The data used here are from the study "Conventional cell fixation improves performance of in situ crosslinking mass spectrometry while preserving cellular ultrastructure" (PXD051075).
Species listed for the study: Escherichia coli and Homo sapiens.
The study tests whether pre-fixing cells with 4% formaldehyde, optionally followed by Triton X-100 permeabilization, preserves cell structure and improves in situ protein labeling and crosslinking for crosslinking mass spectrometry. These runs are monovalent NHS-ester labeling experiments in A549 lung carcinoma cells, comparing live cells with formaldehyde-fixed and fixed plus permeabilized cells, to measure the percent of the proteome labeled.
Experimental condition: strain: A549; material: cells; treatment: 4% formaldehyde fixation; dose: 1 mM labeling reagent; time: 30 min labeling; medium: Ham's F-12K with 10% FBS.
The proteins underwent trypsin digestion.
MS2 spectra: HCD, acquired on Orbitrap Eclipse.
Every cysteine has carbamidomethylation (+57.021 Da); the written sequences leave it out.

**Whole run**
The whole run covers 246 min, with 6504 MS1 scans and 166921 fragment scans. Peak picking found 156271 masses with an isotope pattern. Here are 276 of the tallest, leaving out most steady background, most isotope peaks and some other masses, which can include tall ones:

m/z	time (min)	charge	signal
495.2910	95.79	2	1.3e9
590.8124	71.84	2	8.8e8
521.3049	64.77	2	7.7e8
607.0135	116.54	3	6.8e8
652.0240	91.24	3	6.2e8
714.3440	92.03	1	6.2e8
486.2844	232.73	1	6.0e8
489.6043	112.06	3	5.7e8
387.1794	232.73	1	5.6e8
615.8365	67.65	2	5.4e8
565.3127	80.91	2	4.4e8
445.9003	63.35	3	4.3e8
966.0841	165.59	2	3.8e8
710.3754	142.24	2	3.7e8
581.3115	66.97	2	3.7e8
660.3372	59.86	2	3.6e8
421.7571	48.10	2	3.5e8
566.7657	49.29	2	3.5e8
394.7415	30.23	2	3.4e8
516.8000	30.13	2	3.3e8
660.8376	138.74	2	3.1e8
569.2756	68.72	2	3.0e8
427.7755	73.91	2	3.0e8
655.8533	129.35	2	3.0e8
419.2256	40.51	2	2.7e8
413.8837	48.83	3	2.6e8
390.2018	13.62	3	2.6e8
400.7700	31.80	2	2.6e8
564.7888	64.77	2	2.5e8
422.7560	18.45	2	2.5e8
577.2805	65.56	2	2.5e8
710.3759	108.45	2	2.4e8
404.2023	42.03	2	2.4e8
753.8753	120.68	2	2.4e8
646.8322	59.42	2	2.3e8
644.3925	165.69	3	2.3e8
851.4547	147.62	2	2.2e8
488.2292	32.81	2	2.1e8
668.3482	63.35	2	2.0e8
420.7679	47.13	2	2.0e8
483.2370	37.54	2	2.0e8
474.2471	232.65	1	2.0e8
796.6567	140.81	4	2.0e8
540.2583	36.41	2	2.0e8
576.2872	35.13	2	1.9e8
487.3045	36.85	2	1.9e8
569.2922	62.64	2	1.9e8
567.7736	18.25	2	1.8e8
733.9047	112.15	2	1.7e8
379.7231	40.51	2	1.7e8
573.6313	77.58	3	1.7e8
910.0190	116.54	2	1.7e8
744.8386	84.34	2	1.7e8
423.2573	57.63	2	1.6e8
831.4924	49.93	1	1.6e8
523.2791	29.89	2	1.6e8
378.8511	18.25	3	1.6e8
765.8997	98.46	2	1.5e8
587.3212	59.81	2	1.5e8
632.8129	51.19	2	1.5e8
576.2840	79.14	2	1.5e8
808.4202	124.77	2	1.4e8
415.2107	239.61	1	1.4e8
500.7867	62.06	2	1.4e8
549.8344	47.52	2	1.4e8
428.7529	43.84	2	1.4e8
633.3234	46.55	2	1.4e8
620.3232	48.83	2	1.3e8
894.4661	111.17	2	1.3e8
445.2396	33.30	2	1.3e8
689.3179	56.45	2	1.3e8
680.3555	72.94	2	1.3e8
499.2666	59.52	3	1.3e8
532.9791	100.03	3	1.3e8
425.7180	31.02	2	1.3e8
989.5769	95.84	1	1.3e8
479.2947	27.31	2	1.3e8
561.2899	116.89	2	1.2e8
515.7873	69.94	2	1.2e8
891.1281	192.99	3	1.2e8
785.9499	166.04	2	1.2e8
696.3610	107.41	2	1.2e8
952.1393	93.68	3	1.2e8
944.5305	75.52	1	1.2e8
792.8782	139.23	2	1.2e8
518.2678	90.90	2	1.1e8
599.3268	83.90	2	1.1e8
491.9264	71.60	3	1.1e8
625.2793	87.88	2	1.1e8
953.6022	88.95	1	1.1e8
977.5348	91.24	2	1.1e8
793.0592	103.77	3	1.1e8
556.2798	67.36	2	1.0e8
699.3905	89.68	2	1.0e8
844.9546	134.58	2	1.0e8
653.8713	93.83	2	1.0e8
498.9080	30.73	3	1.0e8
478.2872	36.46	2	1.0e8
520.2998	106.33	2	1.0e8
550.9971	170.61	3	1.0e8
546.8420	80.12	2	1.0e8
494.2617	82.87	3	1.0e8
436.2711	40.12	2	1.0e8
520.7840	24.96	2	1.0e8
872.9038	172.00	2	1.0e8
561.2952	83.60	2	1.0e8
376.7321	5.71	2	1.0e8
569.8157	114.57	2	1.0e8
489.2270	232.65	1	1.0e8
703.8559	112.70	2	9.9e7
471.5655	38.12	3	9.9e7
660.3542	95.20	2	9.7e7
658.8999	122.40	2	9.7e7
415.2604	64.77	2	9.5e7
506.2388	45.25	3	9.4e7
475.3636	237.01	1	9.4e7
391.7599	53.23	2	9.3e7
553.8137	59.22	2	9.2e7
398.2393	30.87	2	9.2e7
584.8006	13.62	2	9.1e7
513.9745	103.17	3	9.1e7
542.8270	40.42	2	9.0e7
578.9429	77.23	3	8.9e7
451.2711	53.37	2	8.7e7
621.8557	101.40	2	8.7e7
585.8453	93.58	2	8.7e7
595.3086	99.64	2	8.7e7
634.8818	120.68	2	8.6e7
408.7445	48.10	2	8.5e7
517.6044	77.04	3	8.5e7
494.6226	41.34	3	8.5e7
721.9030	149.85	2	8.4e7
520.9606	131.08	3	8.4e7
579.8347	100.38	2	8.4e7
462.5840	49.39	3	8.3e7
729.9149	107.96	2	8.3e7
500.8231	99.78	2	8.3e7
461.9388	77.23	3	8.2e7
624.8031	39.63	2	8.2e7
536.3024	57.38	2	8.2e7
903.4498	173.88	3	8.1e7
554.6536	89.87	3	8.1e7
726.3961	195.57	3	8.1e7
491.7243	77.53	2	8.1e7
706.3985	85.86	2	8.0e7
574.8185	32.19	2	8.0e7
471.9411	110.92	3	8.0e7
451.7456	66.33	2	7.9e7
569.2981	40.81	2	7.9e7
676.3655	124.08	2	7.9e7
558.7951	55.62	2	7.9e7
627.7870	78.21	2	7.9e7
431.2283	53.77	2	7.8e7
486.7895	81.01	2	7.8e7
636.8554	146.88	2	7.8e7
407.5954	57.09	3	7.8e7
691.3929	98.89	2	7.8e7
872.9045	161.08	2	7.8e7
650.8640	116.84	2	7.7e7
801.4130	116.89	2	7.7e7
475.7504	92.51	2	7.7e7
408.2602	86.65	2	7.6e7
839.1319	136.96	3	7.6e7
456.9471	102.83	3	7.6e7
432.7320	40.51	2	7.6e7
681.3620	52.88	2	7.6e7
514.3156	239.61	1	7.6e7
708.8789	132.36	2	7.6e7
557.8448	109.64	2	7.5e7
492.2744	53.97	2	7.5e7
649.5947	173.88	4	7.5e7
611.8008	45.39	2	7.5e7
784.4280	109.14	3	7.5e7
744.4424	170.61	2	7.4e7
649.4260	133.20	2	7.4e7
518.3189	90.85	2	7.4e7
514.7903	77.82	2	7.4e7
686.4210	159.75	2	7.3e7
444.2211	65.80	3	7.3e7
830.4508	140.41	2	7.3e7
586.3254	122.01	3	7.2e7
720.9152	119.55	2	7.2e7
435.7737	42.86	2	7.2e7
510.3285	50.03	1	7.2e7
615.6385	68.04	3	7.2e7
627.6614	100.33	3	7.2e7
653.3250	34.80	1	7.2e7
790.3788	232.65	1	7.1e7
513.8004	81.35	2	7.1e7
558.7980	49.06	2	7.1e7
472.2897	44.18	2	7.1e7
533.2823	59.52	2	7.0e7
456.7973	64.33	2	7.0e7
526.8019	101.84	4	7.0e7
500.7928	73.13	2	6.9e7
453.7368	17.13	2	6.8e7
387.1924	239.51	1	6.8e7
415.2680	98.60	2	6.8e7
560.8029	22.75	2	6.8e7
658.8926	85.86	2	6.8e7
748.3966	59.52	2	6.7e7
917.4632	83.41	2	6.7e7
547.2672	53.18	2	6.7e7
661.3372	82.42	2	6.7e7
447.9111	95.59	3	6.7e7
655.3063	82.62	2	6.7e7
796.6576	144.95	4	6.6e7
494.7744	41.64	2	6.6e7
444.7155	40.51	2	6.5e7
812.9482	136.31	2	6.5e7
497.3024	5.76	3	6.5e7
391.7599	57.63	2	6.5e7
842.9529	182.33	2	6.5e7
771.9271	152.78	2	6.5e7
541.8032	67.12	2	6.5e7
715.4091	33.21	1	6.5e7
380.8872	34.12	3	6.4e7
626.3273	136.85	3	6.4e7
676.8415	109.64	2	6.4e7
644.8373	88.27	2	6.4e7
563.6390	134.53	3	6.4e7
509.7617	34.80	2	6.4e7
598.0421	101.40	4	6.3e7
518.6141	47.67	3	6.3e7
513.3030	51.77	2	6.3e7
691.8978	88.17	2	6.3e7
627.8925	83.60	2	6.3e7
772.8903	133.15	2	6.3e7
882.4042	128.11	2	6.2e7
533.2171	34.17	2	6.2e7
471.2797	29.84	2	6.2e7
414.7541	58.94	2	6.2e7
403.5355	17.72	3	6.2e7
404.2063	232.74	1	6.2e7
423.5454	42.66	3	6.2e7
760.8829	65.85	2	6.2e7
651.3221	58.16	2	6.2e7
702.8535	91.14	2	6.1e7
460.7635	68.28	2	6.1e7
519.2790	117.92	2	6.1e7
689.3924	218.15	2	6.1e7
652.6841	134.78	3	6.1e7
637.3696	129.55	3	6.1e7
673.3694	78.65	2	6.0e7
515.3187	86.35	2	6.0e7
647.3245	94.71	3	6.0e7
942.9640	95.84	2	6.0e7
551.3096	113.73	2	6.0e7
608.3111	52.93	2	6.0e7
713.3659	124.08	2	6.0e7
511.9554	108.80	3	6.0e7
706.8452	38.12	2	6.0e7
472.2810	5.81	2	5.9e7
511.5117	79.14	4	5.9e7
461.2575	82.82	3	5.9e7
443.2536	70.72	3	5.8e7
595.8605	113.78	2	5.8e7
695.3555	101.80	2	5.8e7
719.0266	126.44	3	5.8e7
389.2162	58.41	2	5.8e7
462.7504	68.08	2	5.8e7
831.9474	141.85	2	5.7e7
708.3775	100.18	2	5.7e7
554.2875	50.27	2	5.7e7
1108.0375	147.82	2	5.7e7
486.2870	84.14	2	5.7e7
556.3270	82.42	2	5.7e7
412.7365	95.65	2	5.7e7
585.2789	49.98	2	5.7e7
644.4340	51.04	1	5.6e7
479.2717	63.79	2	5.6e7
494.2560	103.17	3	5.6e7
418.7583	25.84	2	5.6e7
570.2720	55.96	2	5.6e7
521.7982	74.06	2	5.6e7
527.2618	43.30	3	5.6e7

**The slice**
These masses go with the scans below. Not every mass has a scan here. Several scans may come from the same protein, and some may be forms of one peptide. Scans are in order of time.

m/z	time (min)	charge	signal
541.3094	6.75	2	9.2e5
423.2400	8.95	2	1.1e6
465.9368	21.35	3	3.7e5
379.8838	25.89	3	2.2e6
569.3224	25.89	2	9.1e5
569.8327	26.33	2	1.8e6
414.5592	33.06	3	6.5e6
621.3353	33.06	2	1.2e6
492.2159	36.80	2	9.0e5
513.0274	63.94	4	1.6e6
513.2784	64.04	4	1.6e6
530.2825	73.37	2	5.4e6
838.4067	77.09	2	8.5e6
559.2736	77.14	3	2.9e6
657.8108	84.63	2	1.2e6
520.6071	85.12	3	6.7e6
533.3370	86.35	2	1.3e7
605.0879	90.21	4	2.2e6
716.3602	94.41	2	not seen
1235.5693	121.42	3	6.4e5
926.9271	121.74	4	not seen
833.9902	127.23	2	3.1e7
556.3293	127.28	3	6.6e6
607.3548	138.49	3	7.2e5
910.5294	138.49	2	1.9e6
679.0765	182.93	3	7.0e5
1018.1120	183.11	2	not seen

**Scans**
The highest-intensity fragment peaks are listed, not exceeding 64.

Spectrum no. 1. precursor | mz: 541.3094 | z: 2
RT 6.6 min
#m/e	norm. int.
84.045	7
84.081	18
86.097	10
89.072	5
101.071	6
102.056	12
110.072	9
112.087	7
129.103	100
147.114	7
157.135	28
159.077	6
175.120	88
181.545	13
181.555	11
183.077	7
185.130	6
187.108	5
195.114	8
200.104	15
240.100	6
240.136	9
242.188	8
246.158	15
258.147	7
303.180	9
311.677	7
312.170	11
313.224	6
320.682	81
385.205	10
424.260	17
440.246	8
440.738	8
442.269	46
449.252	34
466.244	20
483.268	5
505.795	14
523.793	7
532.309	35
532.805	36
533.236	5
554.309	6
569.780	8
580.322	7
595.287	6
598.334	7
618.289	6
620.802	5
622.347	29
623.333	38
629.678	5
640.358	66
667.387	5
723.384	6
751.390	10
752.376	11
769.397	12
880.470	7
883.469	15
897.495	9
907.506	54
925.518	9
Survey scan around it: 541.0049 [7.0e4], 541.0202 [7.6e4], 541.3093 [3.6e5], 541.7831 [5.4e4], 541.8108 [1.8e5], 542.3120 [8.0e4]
Candidate: ALKEPPRDR 0.99
Protein: Large ribosomal subunit protein uL11 (RPL12, P30050)
Peak labels: y1 175.120; y5++ 320.682; y5 640.358; b8 907.506; b4 442.269; y5-NH3 623.333; prec-NH3++ 532.805; prec-H2O++ 532.309; y7++ 449.252; y5-H2O 622.347; a2 157.135; internal-PPRD 466.244; imm K-NH3 84.081; b4-H2O 424.260; y8++ 505.795; y6 769.397; imm E 102.056; y6-NH3 752.376; y5-NH3++ 312.170; imm L/I 86.097; y6++ 385.205; y6-H2O 751.390; y7 897.495; internal-KE-H2O 240.136; internal-LK 242.188; y7-H2O++ 440.246; y7-NH3++ 440.738; internal-PP 195.114; internal-KE 258.147; y5-H2O++ 311.677; imm E-H2O 84.045; imm R-NH3 112.087; y7-NH3 880.470; b3 313.224; b2 185.130

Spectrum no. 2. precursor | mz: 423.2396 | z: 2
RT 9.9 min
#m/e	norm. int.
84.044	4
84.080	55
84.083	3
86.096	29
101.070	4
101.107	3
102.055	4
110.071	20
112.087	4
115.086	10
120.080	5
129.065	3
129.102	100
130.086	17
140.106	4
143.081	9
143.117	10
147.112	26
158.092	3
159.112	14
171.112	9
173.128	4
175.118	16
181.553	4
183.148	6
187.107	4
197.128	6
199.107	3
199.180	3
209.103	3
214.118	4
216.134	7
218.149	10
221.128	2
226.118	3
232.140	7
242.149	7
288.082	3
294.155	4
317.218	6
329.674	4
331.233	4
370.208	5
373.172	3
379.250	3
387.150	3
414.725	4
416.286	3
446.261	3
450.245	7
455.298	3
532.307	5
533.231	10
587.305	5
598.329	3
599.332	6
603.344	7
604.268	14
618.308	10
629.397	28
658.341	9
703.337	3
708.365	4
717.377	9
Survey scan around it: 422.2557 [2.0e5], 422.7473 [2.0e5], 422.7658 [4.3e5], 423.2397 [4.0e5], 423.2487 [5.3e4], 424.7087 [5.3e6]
Candidate: KVGDDIAK 0.99
Protein: Large ribosomal subunit protein uL11 (RPL12, P30050)
Peak labels: y1-H2O 129.102; imm K-NH3 84.080; imm L/I 86.096; y1 147.112; y1-NH3 130.086; y6 618.308; y2 218.149; y7 717.377; y3 331.233; prec-NH3++ 414.725; y4 446.261; a1 101.107
Probable second peptide in the scan: AAVAGEDGR (2+), giving b2 143.081; y1 175.118; y2 232.140; b3 242.149; b5 370.208; y5 533.231; y6 604.268; y7 703.337

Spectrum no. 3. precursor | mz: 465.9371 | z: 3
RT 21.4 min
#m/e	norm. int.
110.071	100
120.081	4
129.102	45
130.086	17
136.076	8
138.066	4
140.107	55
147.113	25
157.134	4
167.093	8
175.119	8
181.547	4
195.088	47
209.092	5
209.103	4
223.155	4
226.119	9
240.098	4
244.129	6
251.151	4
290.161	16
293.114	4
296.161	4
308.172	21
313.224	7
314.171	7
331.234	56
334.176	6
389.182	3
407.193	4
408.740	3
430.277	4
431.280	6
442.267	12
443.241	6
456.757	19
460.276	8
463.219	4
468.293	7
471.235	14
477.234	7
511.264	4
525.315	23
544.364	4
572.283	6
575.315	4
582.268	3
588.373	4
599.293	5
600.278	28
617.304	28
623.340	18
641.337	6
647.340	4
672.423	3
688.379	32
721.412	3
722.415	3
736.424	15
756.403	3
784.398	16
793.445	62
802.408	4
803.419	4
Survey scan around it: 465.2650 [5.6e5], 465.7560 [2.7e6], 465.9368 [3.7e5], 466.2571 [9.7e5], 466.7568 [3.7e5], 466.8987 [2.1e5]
Candidate: not identified

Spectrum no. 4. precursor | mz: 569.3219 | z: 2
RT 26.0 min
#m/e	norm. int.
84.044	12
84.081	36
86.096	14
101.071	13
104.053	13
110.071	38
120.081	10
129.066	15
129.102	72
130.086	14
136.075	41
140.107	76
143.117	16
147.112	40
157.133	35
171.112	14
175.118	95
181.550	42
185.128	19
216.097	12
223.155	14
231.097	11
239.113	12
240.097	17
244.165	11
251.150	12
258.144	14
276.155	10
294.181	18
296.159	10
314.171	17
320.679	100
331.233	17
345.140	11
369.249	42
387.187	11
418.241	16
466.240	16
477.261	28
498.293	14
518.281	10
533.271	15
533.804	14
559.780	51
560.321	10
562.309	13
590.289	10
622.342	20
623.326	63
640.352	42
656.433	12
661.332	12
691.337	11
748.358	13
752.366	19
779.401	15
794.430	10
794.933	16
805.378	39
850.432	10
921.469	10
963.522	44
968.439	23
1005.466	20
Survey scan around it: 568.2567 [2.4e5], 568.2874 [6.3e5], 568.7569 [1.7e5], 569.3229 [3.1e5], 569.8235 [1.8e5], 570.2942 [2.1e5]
Relative to scan 1, this peptide measures about 56.03 Da heavier. Shared peaks include scan 1's b2, y1, y5 and y5++. Shifted by that mass, divided by the ion's charge: scan 1's b3 to 369.249, b4 to 498.293, b8 to 963.522, y7++ to 477.261, y8++ to 533.804.
Candidate: ALK(+56.03)EPPRDR 0.90
Protein: Large ribosomal subunit protein uL11 (RPL12, P30050)
Peak labels: y5++ 320.679; y1 175.118; y5-NH3 623.326; b8 963.522; y5 640.352; b3 369.249; a2 157.133; y7++ 477.261; y5-H2O 622.342; y6-NH3 752.366; b2 185.128; internal-PPRD 466.240; y8++ 533.804; b4 498.293; imm L/I 86.096; imm E-H2O 84.044; prec-H2O++ 560.321

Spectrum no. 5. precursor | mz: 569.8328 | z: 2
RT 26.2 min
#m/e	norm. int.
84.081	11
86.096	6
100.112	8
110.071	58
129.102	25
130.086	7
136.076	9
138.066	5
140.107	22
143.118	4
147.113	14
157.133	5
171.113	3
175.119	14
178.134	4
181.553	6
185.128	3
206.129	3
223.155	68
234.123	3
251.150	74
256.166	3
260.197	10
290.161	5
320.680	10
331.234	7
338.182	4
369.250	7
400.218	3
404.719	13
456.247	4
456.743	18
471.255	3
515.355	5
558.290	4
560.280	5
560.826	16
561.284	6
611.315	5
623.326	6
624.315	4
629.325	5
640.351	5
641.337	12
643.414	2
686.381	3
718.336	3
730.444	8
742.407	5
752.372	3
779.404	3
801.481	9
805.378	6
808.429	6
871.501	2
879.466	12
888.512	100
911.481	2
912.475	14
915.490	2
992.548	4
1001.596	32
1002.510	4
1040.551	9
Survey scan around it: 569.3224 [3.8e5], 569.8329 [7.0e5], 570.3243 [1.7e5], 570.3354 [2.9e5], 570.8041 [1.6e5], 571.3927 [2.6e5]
Candidate: HLSASQK(+56.03)ALK 0.90
Protein: Cytochrome c oxidase subunit 4 isoform 1, mitochondrial (COX4I1, P13073)
Peak labels: y8 888.512; b2 251.150; a2 223.155; imm H 110.071; y9 1001.596; y1-H2O 129.102; prec-H2O++ 560.826; y1 147.113; b7++ 404.719; b8 879.466; imm K-NH3 84.081; y2 260.197; y7 801.481; y6 730.444; y1-NH3 130.086; y3 331.234; internal-K(+56.03)AL 369.250; b7 808.429; imm L/I 86.096; internal-AL-CO 157.133; y4 515.355; b9 992.548; b6 624.315; b3 338.182; internal-AL 185.128; internal-ASQK(+56.03) 471.255; internal-SQK(+56.03) 400.218; internal-K(+56.03)A 256.166; y5 643.414

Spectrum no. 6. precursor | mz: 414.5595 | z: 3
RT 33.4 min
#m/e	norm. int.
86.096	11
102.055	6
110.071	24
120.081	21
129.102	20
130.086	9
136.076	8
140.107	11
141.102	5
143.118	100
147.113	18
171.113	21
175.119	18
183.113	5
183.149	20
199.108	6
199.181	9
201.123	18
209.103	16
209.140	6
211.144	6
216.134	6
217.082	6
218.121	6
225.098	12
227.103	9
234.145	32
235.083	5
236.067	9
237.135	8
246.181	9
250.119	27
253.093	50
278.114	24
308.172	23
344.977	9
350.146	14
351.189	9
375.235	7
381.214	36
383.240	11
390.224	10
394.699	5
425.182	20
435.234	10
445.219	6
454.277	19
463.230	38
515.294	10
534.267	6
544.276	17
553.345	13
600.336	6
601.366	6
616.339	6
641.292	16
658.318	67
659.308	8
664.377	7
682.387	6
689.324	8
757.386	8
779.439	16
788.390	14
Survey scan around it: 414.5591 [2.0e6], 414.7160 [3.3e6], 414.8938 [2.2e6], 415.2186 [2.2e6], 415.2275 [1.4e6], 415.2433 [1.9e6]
Candidate: DHPLPEVAHVK 0.99
Protein: Cytochrome c oxidase subunit 4 isoform 1, mitochondrial (COX4I1, P13073)
Peak labels: b2 253.093; b4 463.230; imm H 110.071; internal-VAH 308.172; y1-H2O 129.102; y4 454.277; y1 147.113; y7 779.439; b7 788.390; b3 350.146; y5 553.345; a2 225.098; y3 383.240; imm L/I 86.096; a4 435.234; y7++ 390.224; y1-NH3 130.086; y2 246.181; b6 689.324; y6-H2O 664.377; internal-PEVAH 534.267; y6 682.387; imm E 102.055; b4-H2O 445.219; b2-H2O 235.083; b7++ 394.699
Probable second peptide in the scan: AVNYFSK (2+), giving b2 171.113; y2 234.145; y3 381.214; y4 544.276; y5 658.318; y6 757.386

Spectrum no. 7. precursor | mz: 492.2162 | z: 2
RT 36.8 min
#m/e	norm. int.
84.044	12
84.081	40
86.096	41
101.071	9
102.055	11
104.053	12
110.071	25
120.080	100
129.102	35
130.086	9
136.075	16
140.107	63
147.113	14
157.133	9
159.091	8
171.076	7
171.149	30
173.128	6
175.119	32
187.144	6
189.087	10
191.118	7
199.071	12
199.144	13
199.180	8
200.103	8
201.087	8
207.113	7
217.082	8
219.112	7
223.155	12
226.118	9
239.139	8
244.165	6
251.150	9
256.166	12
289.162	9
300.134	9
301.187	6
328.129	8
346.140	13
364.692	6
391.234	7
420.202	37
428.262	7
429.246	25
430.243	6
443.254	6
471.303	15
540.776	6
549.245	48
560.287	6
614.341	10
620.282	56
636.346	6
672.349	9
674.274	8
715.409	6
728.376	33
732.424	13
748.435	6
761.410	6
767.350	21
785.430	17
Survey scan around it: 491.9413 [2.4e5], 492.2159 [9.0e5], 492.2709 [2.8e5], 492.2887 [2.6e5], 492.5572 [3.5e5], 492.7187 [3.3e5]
Candidate: ESFAEMNR 0.99
Protein: Cytochrome c oxidase subunit 4 isoform 1, mitochondrial (COX4I1, P13073)
Peak labels: imm F 120.080; y5 620.282; y4 549.245; y3 420.202; y1 175.119; y6 767.350; b3-H2O 346.140; imm M 104.053; imm E-H2O 84.044; b2-H2O 199.071; a1 102.055; a2 189.087; y2 289.162; b2 217.082

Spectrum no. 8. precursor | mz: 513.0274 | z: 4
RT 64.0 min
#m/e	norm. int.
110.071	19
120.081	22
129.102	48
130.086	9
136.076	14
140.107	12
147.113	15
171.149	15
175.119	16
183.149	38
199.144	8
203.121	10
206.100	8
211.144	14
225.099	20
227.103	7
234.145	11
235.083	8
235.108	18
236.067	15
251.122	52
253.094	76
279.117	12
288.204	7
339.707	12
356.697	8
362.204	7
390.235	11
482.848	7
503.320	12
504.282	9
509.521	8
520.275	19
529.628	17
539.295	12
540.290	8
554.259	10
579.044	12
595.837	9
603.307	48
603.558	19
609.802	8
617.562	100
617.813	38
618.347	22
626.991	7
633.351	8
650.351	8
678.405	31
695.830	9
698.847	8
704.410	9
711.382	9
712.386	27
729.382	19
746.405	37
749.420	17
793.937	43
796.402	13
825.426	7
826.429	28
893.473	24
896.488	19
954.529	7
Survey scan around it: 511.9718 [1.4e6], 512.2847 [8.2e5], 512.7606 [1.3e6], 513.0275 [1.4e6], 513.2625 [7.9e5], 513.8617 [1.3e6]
Candidate: DHPLPEVAHVK(+56.03)HLSASQK 0.30
Protein: Cytochrome c oxidase subunit 4 isoform 1, mitochondrial (COX4I1, P13073), if the peptide is right
Peak labels: b2 253.094; y1-H2O 129.102; y14++ 793.937; a2 225.099; imm H 110.071; y5 520.275; y14+++ 529.628; y1 147.113; y10++ 595.837; y1-NH3 130.086; b2-H2O 235.083; y8 954.529; y3 362.204

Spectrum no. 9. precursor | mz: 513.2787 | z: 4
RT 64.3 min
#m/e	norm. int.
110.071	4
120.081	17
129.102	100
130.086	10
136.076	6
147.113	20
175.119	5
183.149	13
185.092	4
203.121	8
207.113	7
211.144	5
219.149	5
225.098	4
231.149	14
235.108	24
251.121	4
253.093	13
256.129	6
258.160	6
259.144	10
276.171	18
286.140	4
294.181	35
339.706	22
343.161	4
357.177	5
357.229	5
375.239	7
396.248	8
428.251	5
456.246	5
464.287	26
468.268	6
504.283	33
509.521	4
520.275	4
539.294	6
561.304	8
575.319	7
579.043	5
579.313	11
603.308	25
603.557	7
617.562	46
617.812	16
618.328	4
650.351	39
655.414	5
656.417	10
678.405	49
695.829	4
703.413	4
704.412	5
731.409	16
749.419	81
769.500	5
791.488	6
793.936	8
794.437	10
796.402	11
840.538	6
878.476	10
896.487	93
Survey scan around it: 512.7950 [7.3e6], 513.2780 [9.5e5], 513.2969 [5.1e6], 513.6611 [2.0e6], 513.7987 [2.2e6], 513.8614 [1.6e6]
Candidate: DHPLPEVAHVK(+56.03)HLSASQK with an M+1 precursor 0.30
Protein: Cytochrome c oxidase subunit 4 isoform 1, mitochondrial (COX4I1, P13073), if the peptide is right
Peak labels: y1-H2O 129.102; y1 147.113; b2 253.093; y1-NH3 130.086; y14++ 13C 794.437; y14++ 793.936; imm H 110.071; a2 225.098; y5 520.275

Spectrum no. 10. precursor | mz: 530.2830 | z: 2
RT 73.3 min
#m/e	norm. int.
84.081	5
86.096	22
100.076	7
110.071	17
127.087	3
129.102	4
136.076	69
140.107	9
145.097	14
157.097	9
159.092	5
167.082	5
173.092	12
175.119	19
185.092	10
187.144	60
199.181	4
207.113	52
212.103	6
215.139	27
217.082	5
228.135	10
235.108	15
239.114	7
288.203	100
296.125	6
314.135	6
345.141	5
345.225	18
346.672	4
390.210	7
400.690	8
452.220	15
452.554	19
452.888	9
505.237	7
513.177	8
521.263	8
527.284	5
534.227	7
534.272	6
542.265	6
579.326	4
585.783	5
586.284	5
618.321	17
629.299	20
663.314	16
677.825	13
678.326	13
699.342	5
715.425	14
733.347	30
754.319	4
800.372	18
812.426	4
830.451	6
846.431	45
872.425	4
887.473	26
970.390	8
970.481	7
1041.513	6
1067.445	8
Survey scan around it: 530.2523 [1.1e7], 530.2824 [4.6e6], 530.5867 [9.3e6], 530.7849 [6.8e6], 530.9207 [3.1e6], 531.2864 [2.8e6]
Candidate: ATGDWK(+56.03)GLR 0.90
Protein: Large ribosomal subunit protein uL11 (RPL12, P30050)
Peak labels: y2 288.203; y7 887.473; imm L/I 86.096; y1 175.119; y3 345.225; y5 715.425; a2 145.097; b2 173.092; y6 830.451; b3-H2O 212.103; imm W 159.092; b4 345.141

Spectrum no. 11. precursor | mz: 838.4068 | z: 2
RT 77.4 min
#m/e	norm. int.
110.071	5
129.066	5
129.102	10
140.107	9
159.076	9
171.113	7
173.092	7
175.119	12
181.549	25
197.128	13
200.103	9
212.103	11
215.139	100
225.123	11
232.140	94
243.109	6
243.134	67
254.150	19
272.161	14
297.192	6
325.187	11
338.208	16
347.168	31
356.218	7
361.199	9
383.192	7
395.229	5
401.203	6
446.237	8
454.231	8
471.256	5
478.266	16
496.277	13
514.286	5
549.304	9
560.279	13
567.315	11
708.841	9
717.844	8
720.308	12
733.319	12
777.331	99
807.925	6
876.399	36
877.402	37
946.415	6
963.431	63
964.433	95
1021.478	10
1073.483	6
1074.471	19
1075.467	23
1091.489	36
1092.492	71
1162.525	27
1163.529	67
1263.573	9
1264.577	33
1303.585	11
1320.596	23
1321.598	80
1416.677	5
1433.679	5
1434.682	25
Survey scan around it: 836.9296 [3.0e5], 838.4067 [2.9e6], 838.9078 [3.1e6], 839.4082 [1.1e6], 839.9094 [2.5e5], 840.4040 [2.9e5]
Candidate: EILGTAQSVGCNVDGR 0.99
Protein: Large ribosomal subunit protein uL11 (RPL12, P30050)
Peak labels: a2 215.139; y7 777.331; y2 232.140; b2 243.134; y9 963.431; y8 13C 877.402; y10 1091.489; y8 876.399; y3 347.168; y11 1162.525; y13 1320.596; y10-NH3 13C 1075.467; internal-LGT-H2O 254.150; y10-NH3 1074.471; b3-H2O 338.208; internal-LGT 272.161; b5-H2O 496.277; y5 560.279; y1 175.119; y6 720.308; b6-H2O 567.315; b2-H2O 225.123; y12 1263.573; internal-AQ 200.103; internal-GT 159.076; y4 446.237; b3 356.218; internal-TA 173.092; internal-LG 171.113; y10-H2O 1073.483; b4-H2O 395.229; y14 1433.679; b5 514.286

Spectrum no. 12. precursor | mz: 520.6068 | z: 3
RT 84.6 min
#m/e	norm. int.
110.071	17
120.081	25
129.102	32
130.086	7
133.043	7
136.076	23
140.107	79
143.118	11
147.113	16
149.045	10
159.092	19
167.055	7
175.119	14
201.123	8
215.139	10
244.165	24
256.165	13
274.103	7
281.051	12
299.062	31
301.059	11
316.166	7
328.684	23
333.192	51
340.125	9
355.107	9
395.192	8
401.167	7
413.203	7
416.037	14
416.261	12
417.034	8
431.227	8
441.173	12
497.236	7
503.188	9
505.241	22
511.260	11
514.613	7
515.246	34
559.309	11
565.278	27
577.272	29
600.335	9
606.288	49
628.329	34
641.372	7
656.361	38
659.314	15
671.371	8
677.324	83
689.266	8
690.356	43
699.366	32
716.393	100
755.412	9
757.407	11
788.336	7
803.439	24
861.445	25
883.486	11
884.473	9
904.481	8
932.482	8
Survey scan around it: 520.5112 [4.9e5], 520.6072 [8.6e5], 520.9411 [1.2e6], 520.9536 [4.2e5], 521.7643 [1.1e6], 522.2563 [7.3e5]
Candidate: KVGDDIAK(+56.03)ATGDWK 0.90
Protein: Large ribosomal subunit protein uL11 (RPL12, P30050)
Peak labels: y6 677.324; y2 333.192; y5 606.288; b6 628.329; b5 515.246; y1-H2O 129.102; b7 699.366; y7 861.445; y4 505.241; imm W 159.092; y1 147.113; y6-H2O 659.314; b8 883.486; a6 600.335; y8 932.482; y7++ 431.227; a7 671.371; y1-NH3 130.086; internal-TGD 274.103; y2-NH3 316.166; internal-GDDI 401.167; b5-H2O 497.236

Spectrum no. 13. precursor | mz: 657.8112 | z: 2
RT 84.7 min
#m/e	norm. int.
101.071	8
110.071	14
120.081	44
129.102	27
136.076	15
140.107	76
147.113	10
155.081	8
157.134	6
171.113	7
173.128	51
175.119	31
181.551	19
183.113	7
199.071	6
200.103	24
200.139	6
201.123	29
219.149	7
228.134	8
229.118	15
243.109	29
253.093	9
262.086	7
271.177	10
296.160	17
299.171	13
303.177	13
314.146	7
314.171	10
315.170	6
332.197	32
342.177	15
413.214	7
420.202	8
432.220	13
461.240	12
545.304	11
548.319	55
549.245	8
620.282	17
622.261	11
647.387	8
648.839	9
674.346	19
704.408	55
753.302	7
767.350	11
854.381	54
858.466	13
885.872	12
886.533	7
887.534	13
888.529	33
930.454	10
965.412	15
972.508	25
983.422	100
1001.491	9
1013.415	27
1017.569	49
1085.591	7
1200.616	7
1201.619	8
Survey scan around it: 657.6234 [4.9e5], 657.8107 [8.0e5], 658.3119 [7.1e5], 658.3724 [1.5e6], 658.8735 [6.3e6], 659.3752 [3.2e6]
Against scan 7, the neutral mass is about 331.19 Da heavier. The peaks in common include that scan's y1, y3, y4, y5 and y6.
Candidate: FK(+56.03)ESFAEMNR 0.90
Protein: Cytochrome c oxidase subunit 4 isoform 1, mitochondrial (COX4I1, P13073)
Peak labels: y8 983.422; y7 854.381; imm F 120.081; b2 332.197; y1 175.119; y5 620.282; y8-H2O 965.412; b3 461.240; y6 767.350; y4 549.245; y3 420.202; b2-NH3 315.170

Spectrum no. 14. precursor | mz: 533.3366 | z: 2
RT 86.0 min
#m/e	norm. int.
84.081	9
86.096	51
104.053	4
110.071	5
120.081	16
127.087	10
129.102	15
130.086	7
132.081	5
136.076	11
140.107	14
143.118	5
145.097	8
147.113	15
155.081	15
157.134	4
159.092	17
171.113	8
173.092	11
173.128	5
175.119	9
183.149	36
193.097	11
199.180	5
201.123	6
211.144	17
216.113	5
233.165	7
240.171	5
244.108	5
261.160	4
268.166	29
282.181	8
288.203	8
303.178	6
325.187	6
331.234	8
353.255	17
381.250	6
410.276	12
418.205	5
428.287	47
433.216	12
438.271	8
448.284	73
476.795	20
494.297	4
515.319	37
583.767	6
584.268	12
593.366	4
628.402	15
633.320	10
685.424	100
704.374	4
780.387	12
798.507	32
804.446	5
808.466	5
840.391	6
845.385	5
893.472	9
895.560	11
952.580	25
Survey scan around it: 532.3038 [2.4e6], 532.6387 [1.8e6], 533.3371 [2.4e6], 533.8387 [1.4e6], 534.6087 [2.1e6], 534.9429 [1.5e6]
Candidate: IGPLGLSPK(+56.03)K 0.90
Protein: Large ribosomal subunit protein uL11 (RPL12, P30050)
Peak labels: y6 685.424; y8++ 448.284; imm L/I 86.096; y3 428.287; y4 515.319; internal-PL-CO 183.149; y7 798.507; b3 268.166; y9 952.580; y9++ 476.795; internal-PL 211.144; a4 353.255; y1 147.113; y1-H2O 129.102; internal-GP 155.081; y5 628.402; y3-H2O 410.276; y8 895.560; internal-GP-CO 127.087; imm K-NH3 84.081; y2 331.234; internal-PK(+56.03) 282.181; b5 438.271; b2 171.113; y1-NH3 130.086; internal-LS 201.123; b4 381.250; internal-GPLG 325.187; a3 240.171; internal-LS-CO 173.128; a2 143.118

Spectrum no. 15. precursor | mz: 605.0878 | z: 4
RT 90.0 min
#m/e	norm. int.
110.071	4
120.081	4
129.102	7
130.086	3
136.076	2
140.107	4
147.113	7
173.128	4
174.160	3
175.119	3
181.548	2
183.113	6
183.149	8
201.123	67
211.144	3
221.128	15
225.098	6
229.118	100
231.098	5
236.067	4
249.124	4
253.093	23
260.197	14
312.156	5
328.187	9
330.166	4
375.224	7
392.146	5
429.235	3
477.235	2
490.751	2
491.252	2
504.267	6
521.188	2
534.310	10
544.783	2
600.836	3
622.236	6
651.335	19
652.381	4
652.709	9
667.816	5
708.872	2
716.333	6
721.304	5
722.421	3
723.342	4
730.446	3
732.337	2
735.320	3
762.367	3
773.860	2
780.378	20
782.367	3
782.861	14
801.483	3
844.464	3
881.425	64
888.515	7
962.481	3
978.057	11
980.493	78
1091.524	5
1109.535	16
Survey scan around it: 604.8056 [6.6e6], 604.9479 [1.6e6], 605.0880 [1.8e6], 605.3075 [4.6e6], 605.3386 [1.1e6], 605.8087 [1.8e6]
Candidate: DHPLPEVAHVK(+56.03)HLSASQK(+56.03)ALK 0.35
Protein: Cytochrome c oxidase subunit 4 isoform 1, mitochondrial (COX4I1, P13073), if the peptide is right
Peak labels: b2 253.093; y2 260.197; y17++ 978.057; y8 888.515; y1-H2O 129.102; y1 147.113; a2 225.098; y17+++ 652.381; imm H 110.071; y7 801.483; prec-NH3++++ 600.836; y6 730.446; y1-NH3 130.086; y19+++ 722.421; b12++ 708.872

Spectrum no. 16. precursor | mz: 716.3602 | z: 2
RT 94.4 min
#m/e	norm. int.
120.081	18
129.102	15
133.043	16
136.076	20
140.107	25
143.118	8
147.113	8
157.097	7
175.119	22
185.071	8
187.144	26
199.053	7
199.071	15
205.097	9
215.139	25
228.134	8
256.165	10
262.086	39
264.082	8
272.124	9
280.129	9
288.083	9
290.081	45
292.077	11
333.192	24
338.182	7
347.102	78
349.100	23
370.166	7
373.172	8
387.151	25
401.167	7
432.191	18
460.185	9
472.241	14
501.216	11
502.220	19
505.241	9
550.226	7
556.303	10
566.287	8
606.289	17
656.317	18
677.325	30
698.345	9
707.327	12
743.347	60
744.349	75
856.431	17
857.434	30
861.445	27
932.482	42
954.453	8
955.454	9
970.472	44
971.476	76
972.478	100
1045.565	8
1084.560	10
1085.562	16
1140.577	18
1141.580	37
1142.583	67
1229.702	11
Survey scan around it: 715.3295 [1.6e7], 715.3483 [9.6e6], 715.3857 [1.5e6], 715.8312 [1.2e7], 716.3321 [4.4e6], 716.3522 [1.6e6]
Relative to scan 12, the neutral mass is about 128.09 Da lighter. The peaks in common include scan 12's y1, y2, y4, y5, y6, y7 and y8. Moved by the same mass: that scan's b5 to 387.151 (b4 here).
Candidate: VGDDIAK(+56.03)ATGDWK 0.90
Protein: Large ribosomal subunit protein uL11 (RPL12, P30050)
Peak labels: y10-H2O 1142.583; y8 932.482; y6 677.325; y7 861.445; b4 387.151; y2 333.192; y5 606.289; a2 129.102; y4 505.241; b3 272.124; internal-TGDW 460.185; internal-GDD 288.083; y1 147.113; y9 1045.565; b2 157.097; internal-GDDI 401.167

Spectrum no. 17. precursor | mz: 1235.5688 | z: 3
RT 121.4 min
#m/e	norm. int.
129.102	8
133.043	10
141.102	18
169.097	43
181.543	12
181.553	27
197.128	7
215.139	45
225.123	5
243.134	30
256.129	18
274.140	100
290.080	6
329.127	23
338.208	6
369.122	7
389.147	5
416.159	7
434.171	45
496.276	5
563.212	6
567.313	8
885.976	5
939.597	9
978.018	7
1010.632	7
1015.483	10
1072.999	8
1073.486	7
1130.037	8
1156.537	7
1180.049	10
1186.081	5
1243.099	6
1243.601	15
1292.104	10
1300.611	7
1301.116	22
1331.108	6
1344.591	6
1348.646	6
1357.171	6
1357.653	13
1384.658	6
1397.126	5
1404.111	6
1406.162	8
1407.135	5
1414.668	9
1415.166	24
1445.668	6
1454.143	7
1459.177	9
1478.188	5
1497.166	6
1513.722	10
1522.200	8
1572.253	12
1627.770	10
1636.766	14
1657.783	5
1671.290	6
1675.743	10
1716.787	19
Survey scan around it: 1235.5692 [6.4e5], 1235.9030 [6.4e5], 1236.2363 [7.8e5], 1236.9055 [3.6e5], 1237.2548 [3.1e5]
Candidate: EILGTAQSVGCN(+0.98)VDGRHPHDIIDDINSGAVECPAS 0.70; alternatively EILGTAQ(+0.98)SVGCNVDGRHPHDIIDDINSGAVECPAS 0.10; alternatively EILGTAQSVGCNVDGR(+0.98)HPHDIIDDINSGAVECPAS 0.05
The fragments leave the site open.
Protein: Large ribosomal subunit protein uL11 (RPL12, P30050)
Peak labels for the first candidate: y3 274.140; a2 215.139; y4 434.171; internal-PA 169.097; b2 243.134; b26++ 13C 1415.166; internal-CPA 329.127; b24++ 1301.116; y3-H2O 256.129; internal-PA-CO 141.102; b23++ 1243.601; b25++ 1357.653; b29-NH3++ 1513.722; imm C(cam) 133.043; b24-H2O++ 1292.104; b19++ 1015.483; b31-NH3++ 1627.770; y16 1675.743; b26++ 1414.668; b6-H2O 567.313; b26-NH3++ 1406.162; b20++ 1072.999; b29++ 1522.200; y4-H2O 416.159; internal-EC 290.080; b14 1445.668; b3-H2O 338.208; b25-H2O++ 1348.646; y5 563.212; internal-VEC 389.147; b28-NH3++ 1478.188; b5-H2O 496.276; b22++ 1186.081; b2-H2O 225.123

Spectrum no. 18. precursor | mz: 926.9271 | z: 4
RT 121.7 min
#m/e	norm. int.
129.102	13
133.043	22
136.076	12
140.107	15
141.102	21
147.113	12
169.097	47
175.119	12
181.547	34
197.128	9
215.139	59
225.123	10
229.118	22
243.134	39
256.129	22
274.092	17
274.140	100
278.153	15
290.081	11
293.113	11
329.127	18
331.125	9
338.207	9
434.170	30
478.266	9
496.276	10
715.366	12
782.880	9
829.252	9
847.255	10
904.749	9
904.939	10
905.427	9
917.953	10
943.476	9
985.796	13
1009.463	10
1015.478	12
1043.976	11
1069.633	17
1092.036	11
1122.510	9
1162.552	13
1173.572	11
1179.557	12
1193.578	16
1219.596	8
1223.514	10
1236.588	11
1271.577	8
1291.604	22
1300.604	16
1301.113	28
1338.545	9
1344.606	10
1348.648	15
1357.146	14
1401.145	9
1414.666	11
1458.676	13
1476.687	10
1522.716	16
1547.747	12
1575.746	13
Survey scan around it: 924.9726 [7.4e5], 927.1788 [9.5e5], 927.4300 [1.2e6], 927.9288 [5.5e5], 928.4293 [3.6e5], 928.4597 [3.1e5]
Candidate: EILGTAQSVGCN(+0.98)VDGRHPHDIIDDINSGAVECPAS 0.40; alternatively EILGTAQSVGCNVDGRHPHDIIDDIN(+0.98)SGAVECPAS 0.10; alternatively EILGTAQ(+0.98)SVGCNVDGRHPHDIIDDINSGAVECPAS 0.05
The fragments leave the site open.
Protein: Large ribosomal subunit protein uL11 (RPL12, P30050), if the peptide is right
Peak labels for the first candidate: y3 274.140; a2 215.139; b2 243.134; y4 434.170; b24++ 1301.113; y3-H2O 256.129; imm C(cam) 133.043; internal-CPA 329.127; b25-H2O++ 1348.648; b19++ 1015.478; b26++ 1414.666; b5-H2O 496.276; b2-H2O 225.123; b25+++ 905.427; b3-H2O 338.207

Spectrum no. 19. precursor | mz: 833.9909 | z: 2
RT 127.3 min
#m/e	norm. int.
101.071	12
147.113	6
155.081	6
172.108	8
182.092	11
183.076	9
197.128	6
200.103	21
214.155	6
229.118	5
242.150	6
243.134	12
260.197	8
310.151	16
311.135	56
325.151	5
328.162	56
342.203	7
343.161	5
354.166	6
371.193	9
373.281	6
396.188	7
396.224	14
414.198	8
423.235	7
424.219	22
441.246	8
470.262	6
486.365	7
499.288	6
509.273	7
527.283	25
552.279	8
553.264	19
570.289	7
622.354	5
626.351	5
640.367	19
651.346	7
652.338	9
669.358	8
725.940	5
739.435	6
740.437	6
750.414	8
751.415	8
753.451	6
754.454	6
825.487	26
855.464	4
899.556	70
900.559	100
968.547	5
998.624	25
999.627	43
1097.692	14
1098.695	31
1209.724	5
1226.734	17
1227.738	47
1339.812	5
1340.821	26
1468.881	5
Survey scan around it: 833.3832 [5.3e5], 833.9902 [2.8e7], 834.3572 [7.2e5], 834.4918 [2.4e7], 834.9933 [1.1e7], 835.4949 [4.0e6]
Candidate: QAQIEVVPSASALIIK 0.99
Protein: Large ribosomal subunit protein uL11 (RPL12, P30050)
Peak labels: y9 899.556; b3 328.162; b3-NH3 311.135; internal-PSASAL 527.283; y10 998.624; b4-NH3 424.219; b2 200.103; b5-NH3 553.264; y12 1226.734; b3-H2O 310.151; y11 1097.692; a1 101.071; internal-IE 243.134; b2-H2O 182.092; internal-QIE 371.193; b2-NH3 183.076; b4 441.246; internal-PSASA 414.198; y2 260.197; b5-H2O 552.279; a2 172.108; b6 669.358; b7-H2O 750.414; b5 570.289; internal-IEV 342.203; b6-H2O 651.346; b4-H2O 423.235; y4 486.365; internal-QI-CO 214.155; internal-VP 197.128; y3 373.281; y1 147.113; internal-QIEV 470.262; internal-QI 242.150; internal-PSAS 343.161; y13 1339.812; internal-EV 229.118

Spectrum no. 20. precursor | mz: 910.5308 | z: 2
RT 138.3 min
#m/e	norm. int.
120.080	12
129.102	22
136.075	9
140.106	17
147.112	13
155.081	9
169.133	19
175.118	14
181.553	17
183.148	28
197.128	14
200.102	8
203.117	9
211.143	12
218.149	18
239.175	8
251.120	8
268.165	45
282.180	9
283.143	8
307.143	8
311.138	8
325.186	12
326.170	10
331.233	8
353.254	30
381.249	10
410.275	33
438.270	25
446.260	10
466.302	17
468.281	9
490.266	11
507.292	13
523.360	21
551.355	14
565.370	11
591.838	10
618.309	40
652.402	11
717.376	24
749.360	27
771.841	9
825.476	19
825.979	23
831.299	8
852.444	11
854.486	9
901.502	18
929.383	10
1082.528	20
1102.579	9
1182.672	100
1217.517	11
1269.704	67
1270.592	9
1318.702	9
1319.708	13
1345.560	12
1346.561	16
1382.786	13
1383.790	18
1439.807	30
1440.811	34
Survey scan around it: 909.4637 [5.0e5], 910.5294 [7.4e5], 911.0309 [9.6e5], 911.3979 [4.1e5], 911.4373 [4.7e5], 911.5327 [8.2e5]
Against scan 14, the neutral mass is about 754.39 Da heavier. Shared peaks include that scan's b3, b4, b5 and y1. Moved by the same mass, divided by the ion's charge: that scan's y3 to 1182.672 (y10 here), y4 to 1269.704 (y11 here), y5 to 1382.786 (y12 here), y6 to 1439.807 (y13 here), y8++ to 825.476 (y15++ here).
Candidate: IGPLGLSPK(+56.03)K(+56.03)VGDDIAK 0.90
Protein: Large ribosomal subunit protein uL11 (RPL12, P30050)
Peak labels: y10 1182.672; y11 1269.704; b3 268.165; y6 618.309; y13 13C 1440.811; a5 410.275; a4 353.254; y13 1439.807; internal-PL-CO 183.148; b5 438.270; y7 717.376; y15++ 13C 825.979; y1-H2O 129.102; a6 523.360; y15++ 825.476; y2 218.149; y12 13C 1383.790; y8 901.502; internal-PK(+56.03)K(+56.03) 466.302; b6 551.355; y1 147.112; y12 1382.786; internal-GPLG 325.186; internal-PL 211.143; internal-PK(+56.03)K(+56.03)V 565.370; y10++ 591.838; y4 446.260; b4 381.249; internal-PLGLS 468.281; internal-GP 155.081; internal-PK(+56.03) 282.180; y3 331.233

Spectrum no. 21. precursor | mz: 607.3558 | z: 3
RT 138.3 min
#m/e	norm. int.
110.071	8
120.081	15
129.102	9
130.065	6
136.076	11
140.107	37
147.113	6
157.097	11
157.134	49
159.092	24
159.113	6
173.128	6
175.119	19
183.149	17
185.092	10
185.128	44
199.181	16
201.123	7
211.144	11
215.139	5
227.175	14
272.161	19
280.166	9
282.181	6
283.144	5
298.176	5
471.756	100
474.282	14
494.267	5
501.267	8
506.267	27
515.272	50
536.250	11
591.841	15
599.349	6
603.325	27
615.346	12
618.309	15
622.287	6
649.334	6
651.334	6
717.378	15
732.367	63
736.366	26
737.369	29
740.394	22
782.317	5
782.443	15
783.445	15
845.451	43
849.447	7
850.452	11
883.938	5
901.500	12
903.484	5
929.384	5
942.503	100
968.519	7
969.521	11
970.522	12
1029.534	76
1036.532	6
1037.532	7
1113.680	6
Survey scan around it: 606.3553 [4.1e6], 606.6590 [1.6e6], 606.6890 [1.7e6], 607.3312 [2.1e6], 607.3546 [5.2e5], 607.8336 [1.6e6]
Candidate: IGPLGLSPK(+56.03)K(+56.03)VGDDIAK 0.40
Protein: Large ribosomal subunit protein uL11 (RPL12, P30050), if the peptide is right
Peak labels: y6 618.309; y7 717.378; y10++ 591.841; y8 901.500; y1-H2O 129.102; y2-NH3 201.123; y1 147.113

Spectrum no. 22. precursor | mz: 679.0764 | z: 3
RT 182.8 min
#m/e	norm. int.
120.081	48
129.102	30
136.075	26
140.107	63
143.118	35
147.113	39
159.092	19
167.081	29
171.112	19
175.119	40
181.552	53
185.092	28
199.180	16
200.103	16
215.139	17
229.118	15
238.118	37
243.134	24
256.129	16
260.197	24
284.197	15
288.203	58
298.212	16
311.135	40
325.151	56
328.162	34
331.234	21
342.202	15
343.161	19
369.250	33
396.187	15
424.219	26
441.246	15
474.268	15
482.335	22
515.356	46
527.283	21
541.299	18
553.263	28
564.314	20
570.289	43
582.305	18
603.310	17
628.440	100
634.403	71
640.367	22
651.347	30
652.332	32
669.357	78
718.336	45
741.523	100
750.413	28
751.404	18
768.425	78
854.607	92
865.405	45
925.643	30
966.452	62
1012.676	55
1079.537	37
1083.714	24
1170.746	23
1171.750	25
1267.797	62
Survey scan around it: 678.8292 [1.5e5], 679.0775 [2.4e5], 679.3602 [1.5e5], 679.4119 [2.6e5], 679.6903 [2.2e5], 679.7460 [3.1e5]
Relative to scan 19, this peptide measures about 368.24 Da heavier. Shared peaks include that scan's b2, b3, b4, b5, b6, y1 and y2. Shifted by that mass: scan 19's y3 to 741.523 (y6 here), y4 to 854.607 (y7 here), y9 to 1267.797 (y12 here).
Candidate: QAQIEVVPSASALIIK(+56.03)ALK 0.90
Protein: Large ribosomal subunit protein uL11 (RPL12, P30050)
Peak labels: y6 741.523; y5 628.440; y7 854.607; b7 768.425; b6 669.357; y12++ 634.403; y12 1267.797; y9 1012.676; y4 515.356; b5 570.289; b3-NH3 311.135; y1 147.113; internal-PSA-H2O 238.118; b3 328.162; internal-IK(+56.03)A 369.250; b6-NH3 652.332; y1-H2O 129.102; b6-H2O 651.347; y8 925.643; internal-PS-H2O 167.081; internal-PS 185.092; b7-H2O 750.413; b5-NH3 553.263; b4-NH3 424.219; y11 13C 1171.750; y2 260.197; y10 1083.714; internal-IE 243.134; y11 1170.746; internal-IIK(+56.03)A 482.335; internal-PSASAL 527.283; y3 331.234; internal-PSAS 343.161; b7-NH3 751.404; internal-IE-CO 215.139; b2 200.103; internal-IK(+56.03) 298.212; internal-PSA 256.129; internal-IEV 342.202; internal-EV 229.118; b4 441.246

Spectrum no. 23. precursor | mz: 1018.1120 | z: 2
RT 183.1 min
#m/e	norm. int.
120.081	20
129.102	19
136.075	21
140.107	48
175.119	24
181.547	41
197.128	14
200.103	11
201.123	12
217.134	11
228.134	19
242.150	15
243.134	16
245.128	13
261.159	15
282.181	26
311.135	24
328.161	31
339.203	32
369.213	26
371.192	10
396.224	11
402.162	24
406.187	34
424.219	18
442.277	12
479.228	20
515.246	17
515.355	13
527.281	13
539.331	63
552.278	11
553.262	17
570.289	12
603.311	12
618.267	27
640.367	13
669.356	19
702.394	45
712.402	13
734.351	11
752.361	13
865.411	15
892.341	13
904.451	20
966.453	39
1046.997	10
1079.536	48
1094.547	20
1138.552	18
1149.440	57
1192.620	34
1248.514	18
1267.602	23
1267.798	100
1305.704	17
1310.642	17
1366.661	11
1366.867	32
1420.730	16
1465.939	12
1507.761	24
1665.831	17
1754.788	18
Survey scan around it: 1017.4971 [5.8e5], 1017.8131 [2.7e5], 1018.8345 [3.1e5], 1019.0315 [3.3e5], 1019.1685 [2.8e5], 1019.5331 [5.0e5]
Candidate: QAQIEVVPSASALIIKALK(+56.03) 0.30; alternatively QAQIEVVPSASALIIK(+56.03)ALK 0.10
The fragments leave the site open.
Protein: Large ribosomal subunit protein uL11 (RPL12, P30050), if the peptide is right
Peak labels for the first candidate: y12 1267.798; y13 1366.867; b3 328.161; b3-NH3 311.135; b6 669.356; b4-NH3 424.219; b5-NH3 553.262; internal-PSASAL 527.281; y4 515.355; y14 1465.939; b5 570.289; b2 200.103; b5-H2O 552.278; internal-QIE 371.192

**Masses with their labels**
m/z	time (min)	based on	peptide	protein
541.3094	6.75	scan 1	ALKEPPRDR	RPL12
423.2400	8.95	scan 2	KVGDDIAK	RPL12
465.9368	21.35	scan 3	unassigned	-
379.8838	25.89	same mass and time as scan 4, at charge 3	ALK(+56.03)EPPRDR	RPL12
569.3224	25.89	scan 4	ALK(+56.03)EPPRDR	RPL12
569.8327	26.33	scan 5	HLSASQK(+56.03)ALK	COX4I1
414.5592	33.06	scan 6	DHPLPEVAHVK	COX4I1
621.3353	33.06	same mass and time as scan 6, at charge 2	DHPLPEVAHVK	COX4I1
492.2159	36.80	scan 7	ESFAEMNR	COX4I1
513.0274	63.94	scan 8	DHPLPEVAHVK(+56.03)HLSASQK (only a guess)	COX4I1, if the peptide is right
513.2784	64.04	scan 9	DHPLPEVAHVK(+56.03)HLSASQK with an M+1 precursor (only a guess)	COX4I1, if the peptide is right
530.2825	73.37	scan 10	ATGDWK(+56.03)GLR	RPL12
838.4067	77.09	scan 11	EILGTAQSVGCNVDGR	RPL12
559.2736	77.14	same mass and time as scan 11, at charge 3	EILGTAQSVGCNVDGR	RPL12
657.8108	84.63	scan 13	FK(+56.03)ESFAEMNR	COX4I1
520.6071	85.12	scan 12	KVGDDIAK(+56.03)ATGDWK	RPL12
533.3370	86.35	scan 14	IGPLGLSPK(+56.03)K	RPL12
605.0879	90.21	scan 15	DHPLPEVAHVK(+56.03)HLSASQK(+56.03)ALK (only a guess)	COX4I1, if the peptide is right
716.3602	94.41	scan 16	VGDDIAK(+56.03)ATGDWK	RPL12
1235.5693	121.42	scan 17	EILGTAQSVGCN(+0.98)VDGRHPHDIIDDINSGAVECPAS (site uncertain)	RPL12
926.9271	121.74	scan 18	EILGTAQSVGCN(+0.98)VDGRHPHDIIDDINSGAVECPAS (only a guess)	RPL12, if the peptide is right
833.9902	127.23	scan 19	QAQIEVVPSASALIIK	RPL12
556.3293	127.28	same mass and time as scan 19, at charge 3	QAQIEVVPSASALIIK	RPL12
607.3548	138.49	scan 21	IGPLGLSPK(+56.03)K(+56.03)VGDDIAK (only a guess)	RPL12, if the peptide is right
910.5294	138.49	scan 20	IGPLGLSPK(+56.03)K(+56.03)VGDDIAK	RPL12
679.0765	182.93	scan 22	QAQIEVVPSASALIIK(+56.03)ALK	RPL12
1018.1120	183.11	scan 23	QAQIEVVPSASALIIKALK(+56.03) (only a guess)	RPL12, if the peptide is right

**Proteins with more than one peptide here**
- Scans 1, 2, 4, 10, 11, 12, 14, 16, 17, 19, 20 and 22: 11 peptides of Large ribosomal subunit protein uL11 (RPL12, P30050). These scans cover residues 32-57, 68-92 and 131-165 of its 165 residues. Scans 18, 21 and 23 may belong here too.
- Scans 5, 6, 7 and 13: 4 peptides of Cytochrome c oxidase subunit 4 isoform 1, mitochondrial (COX4I1, P13073). These scans cover residues 43-63 and 86-95 of its 169 residues. Scans 8, 9 and 15 may belong here too.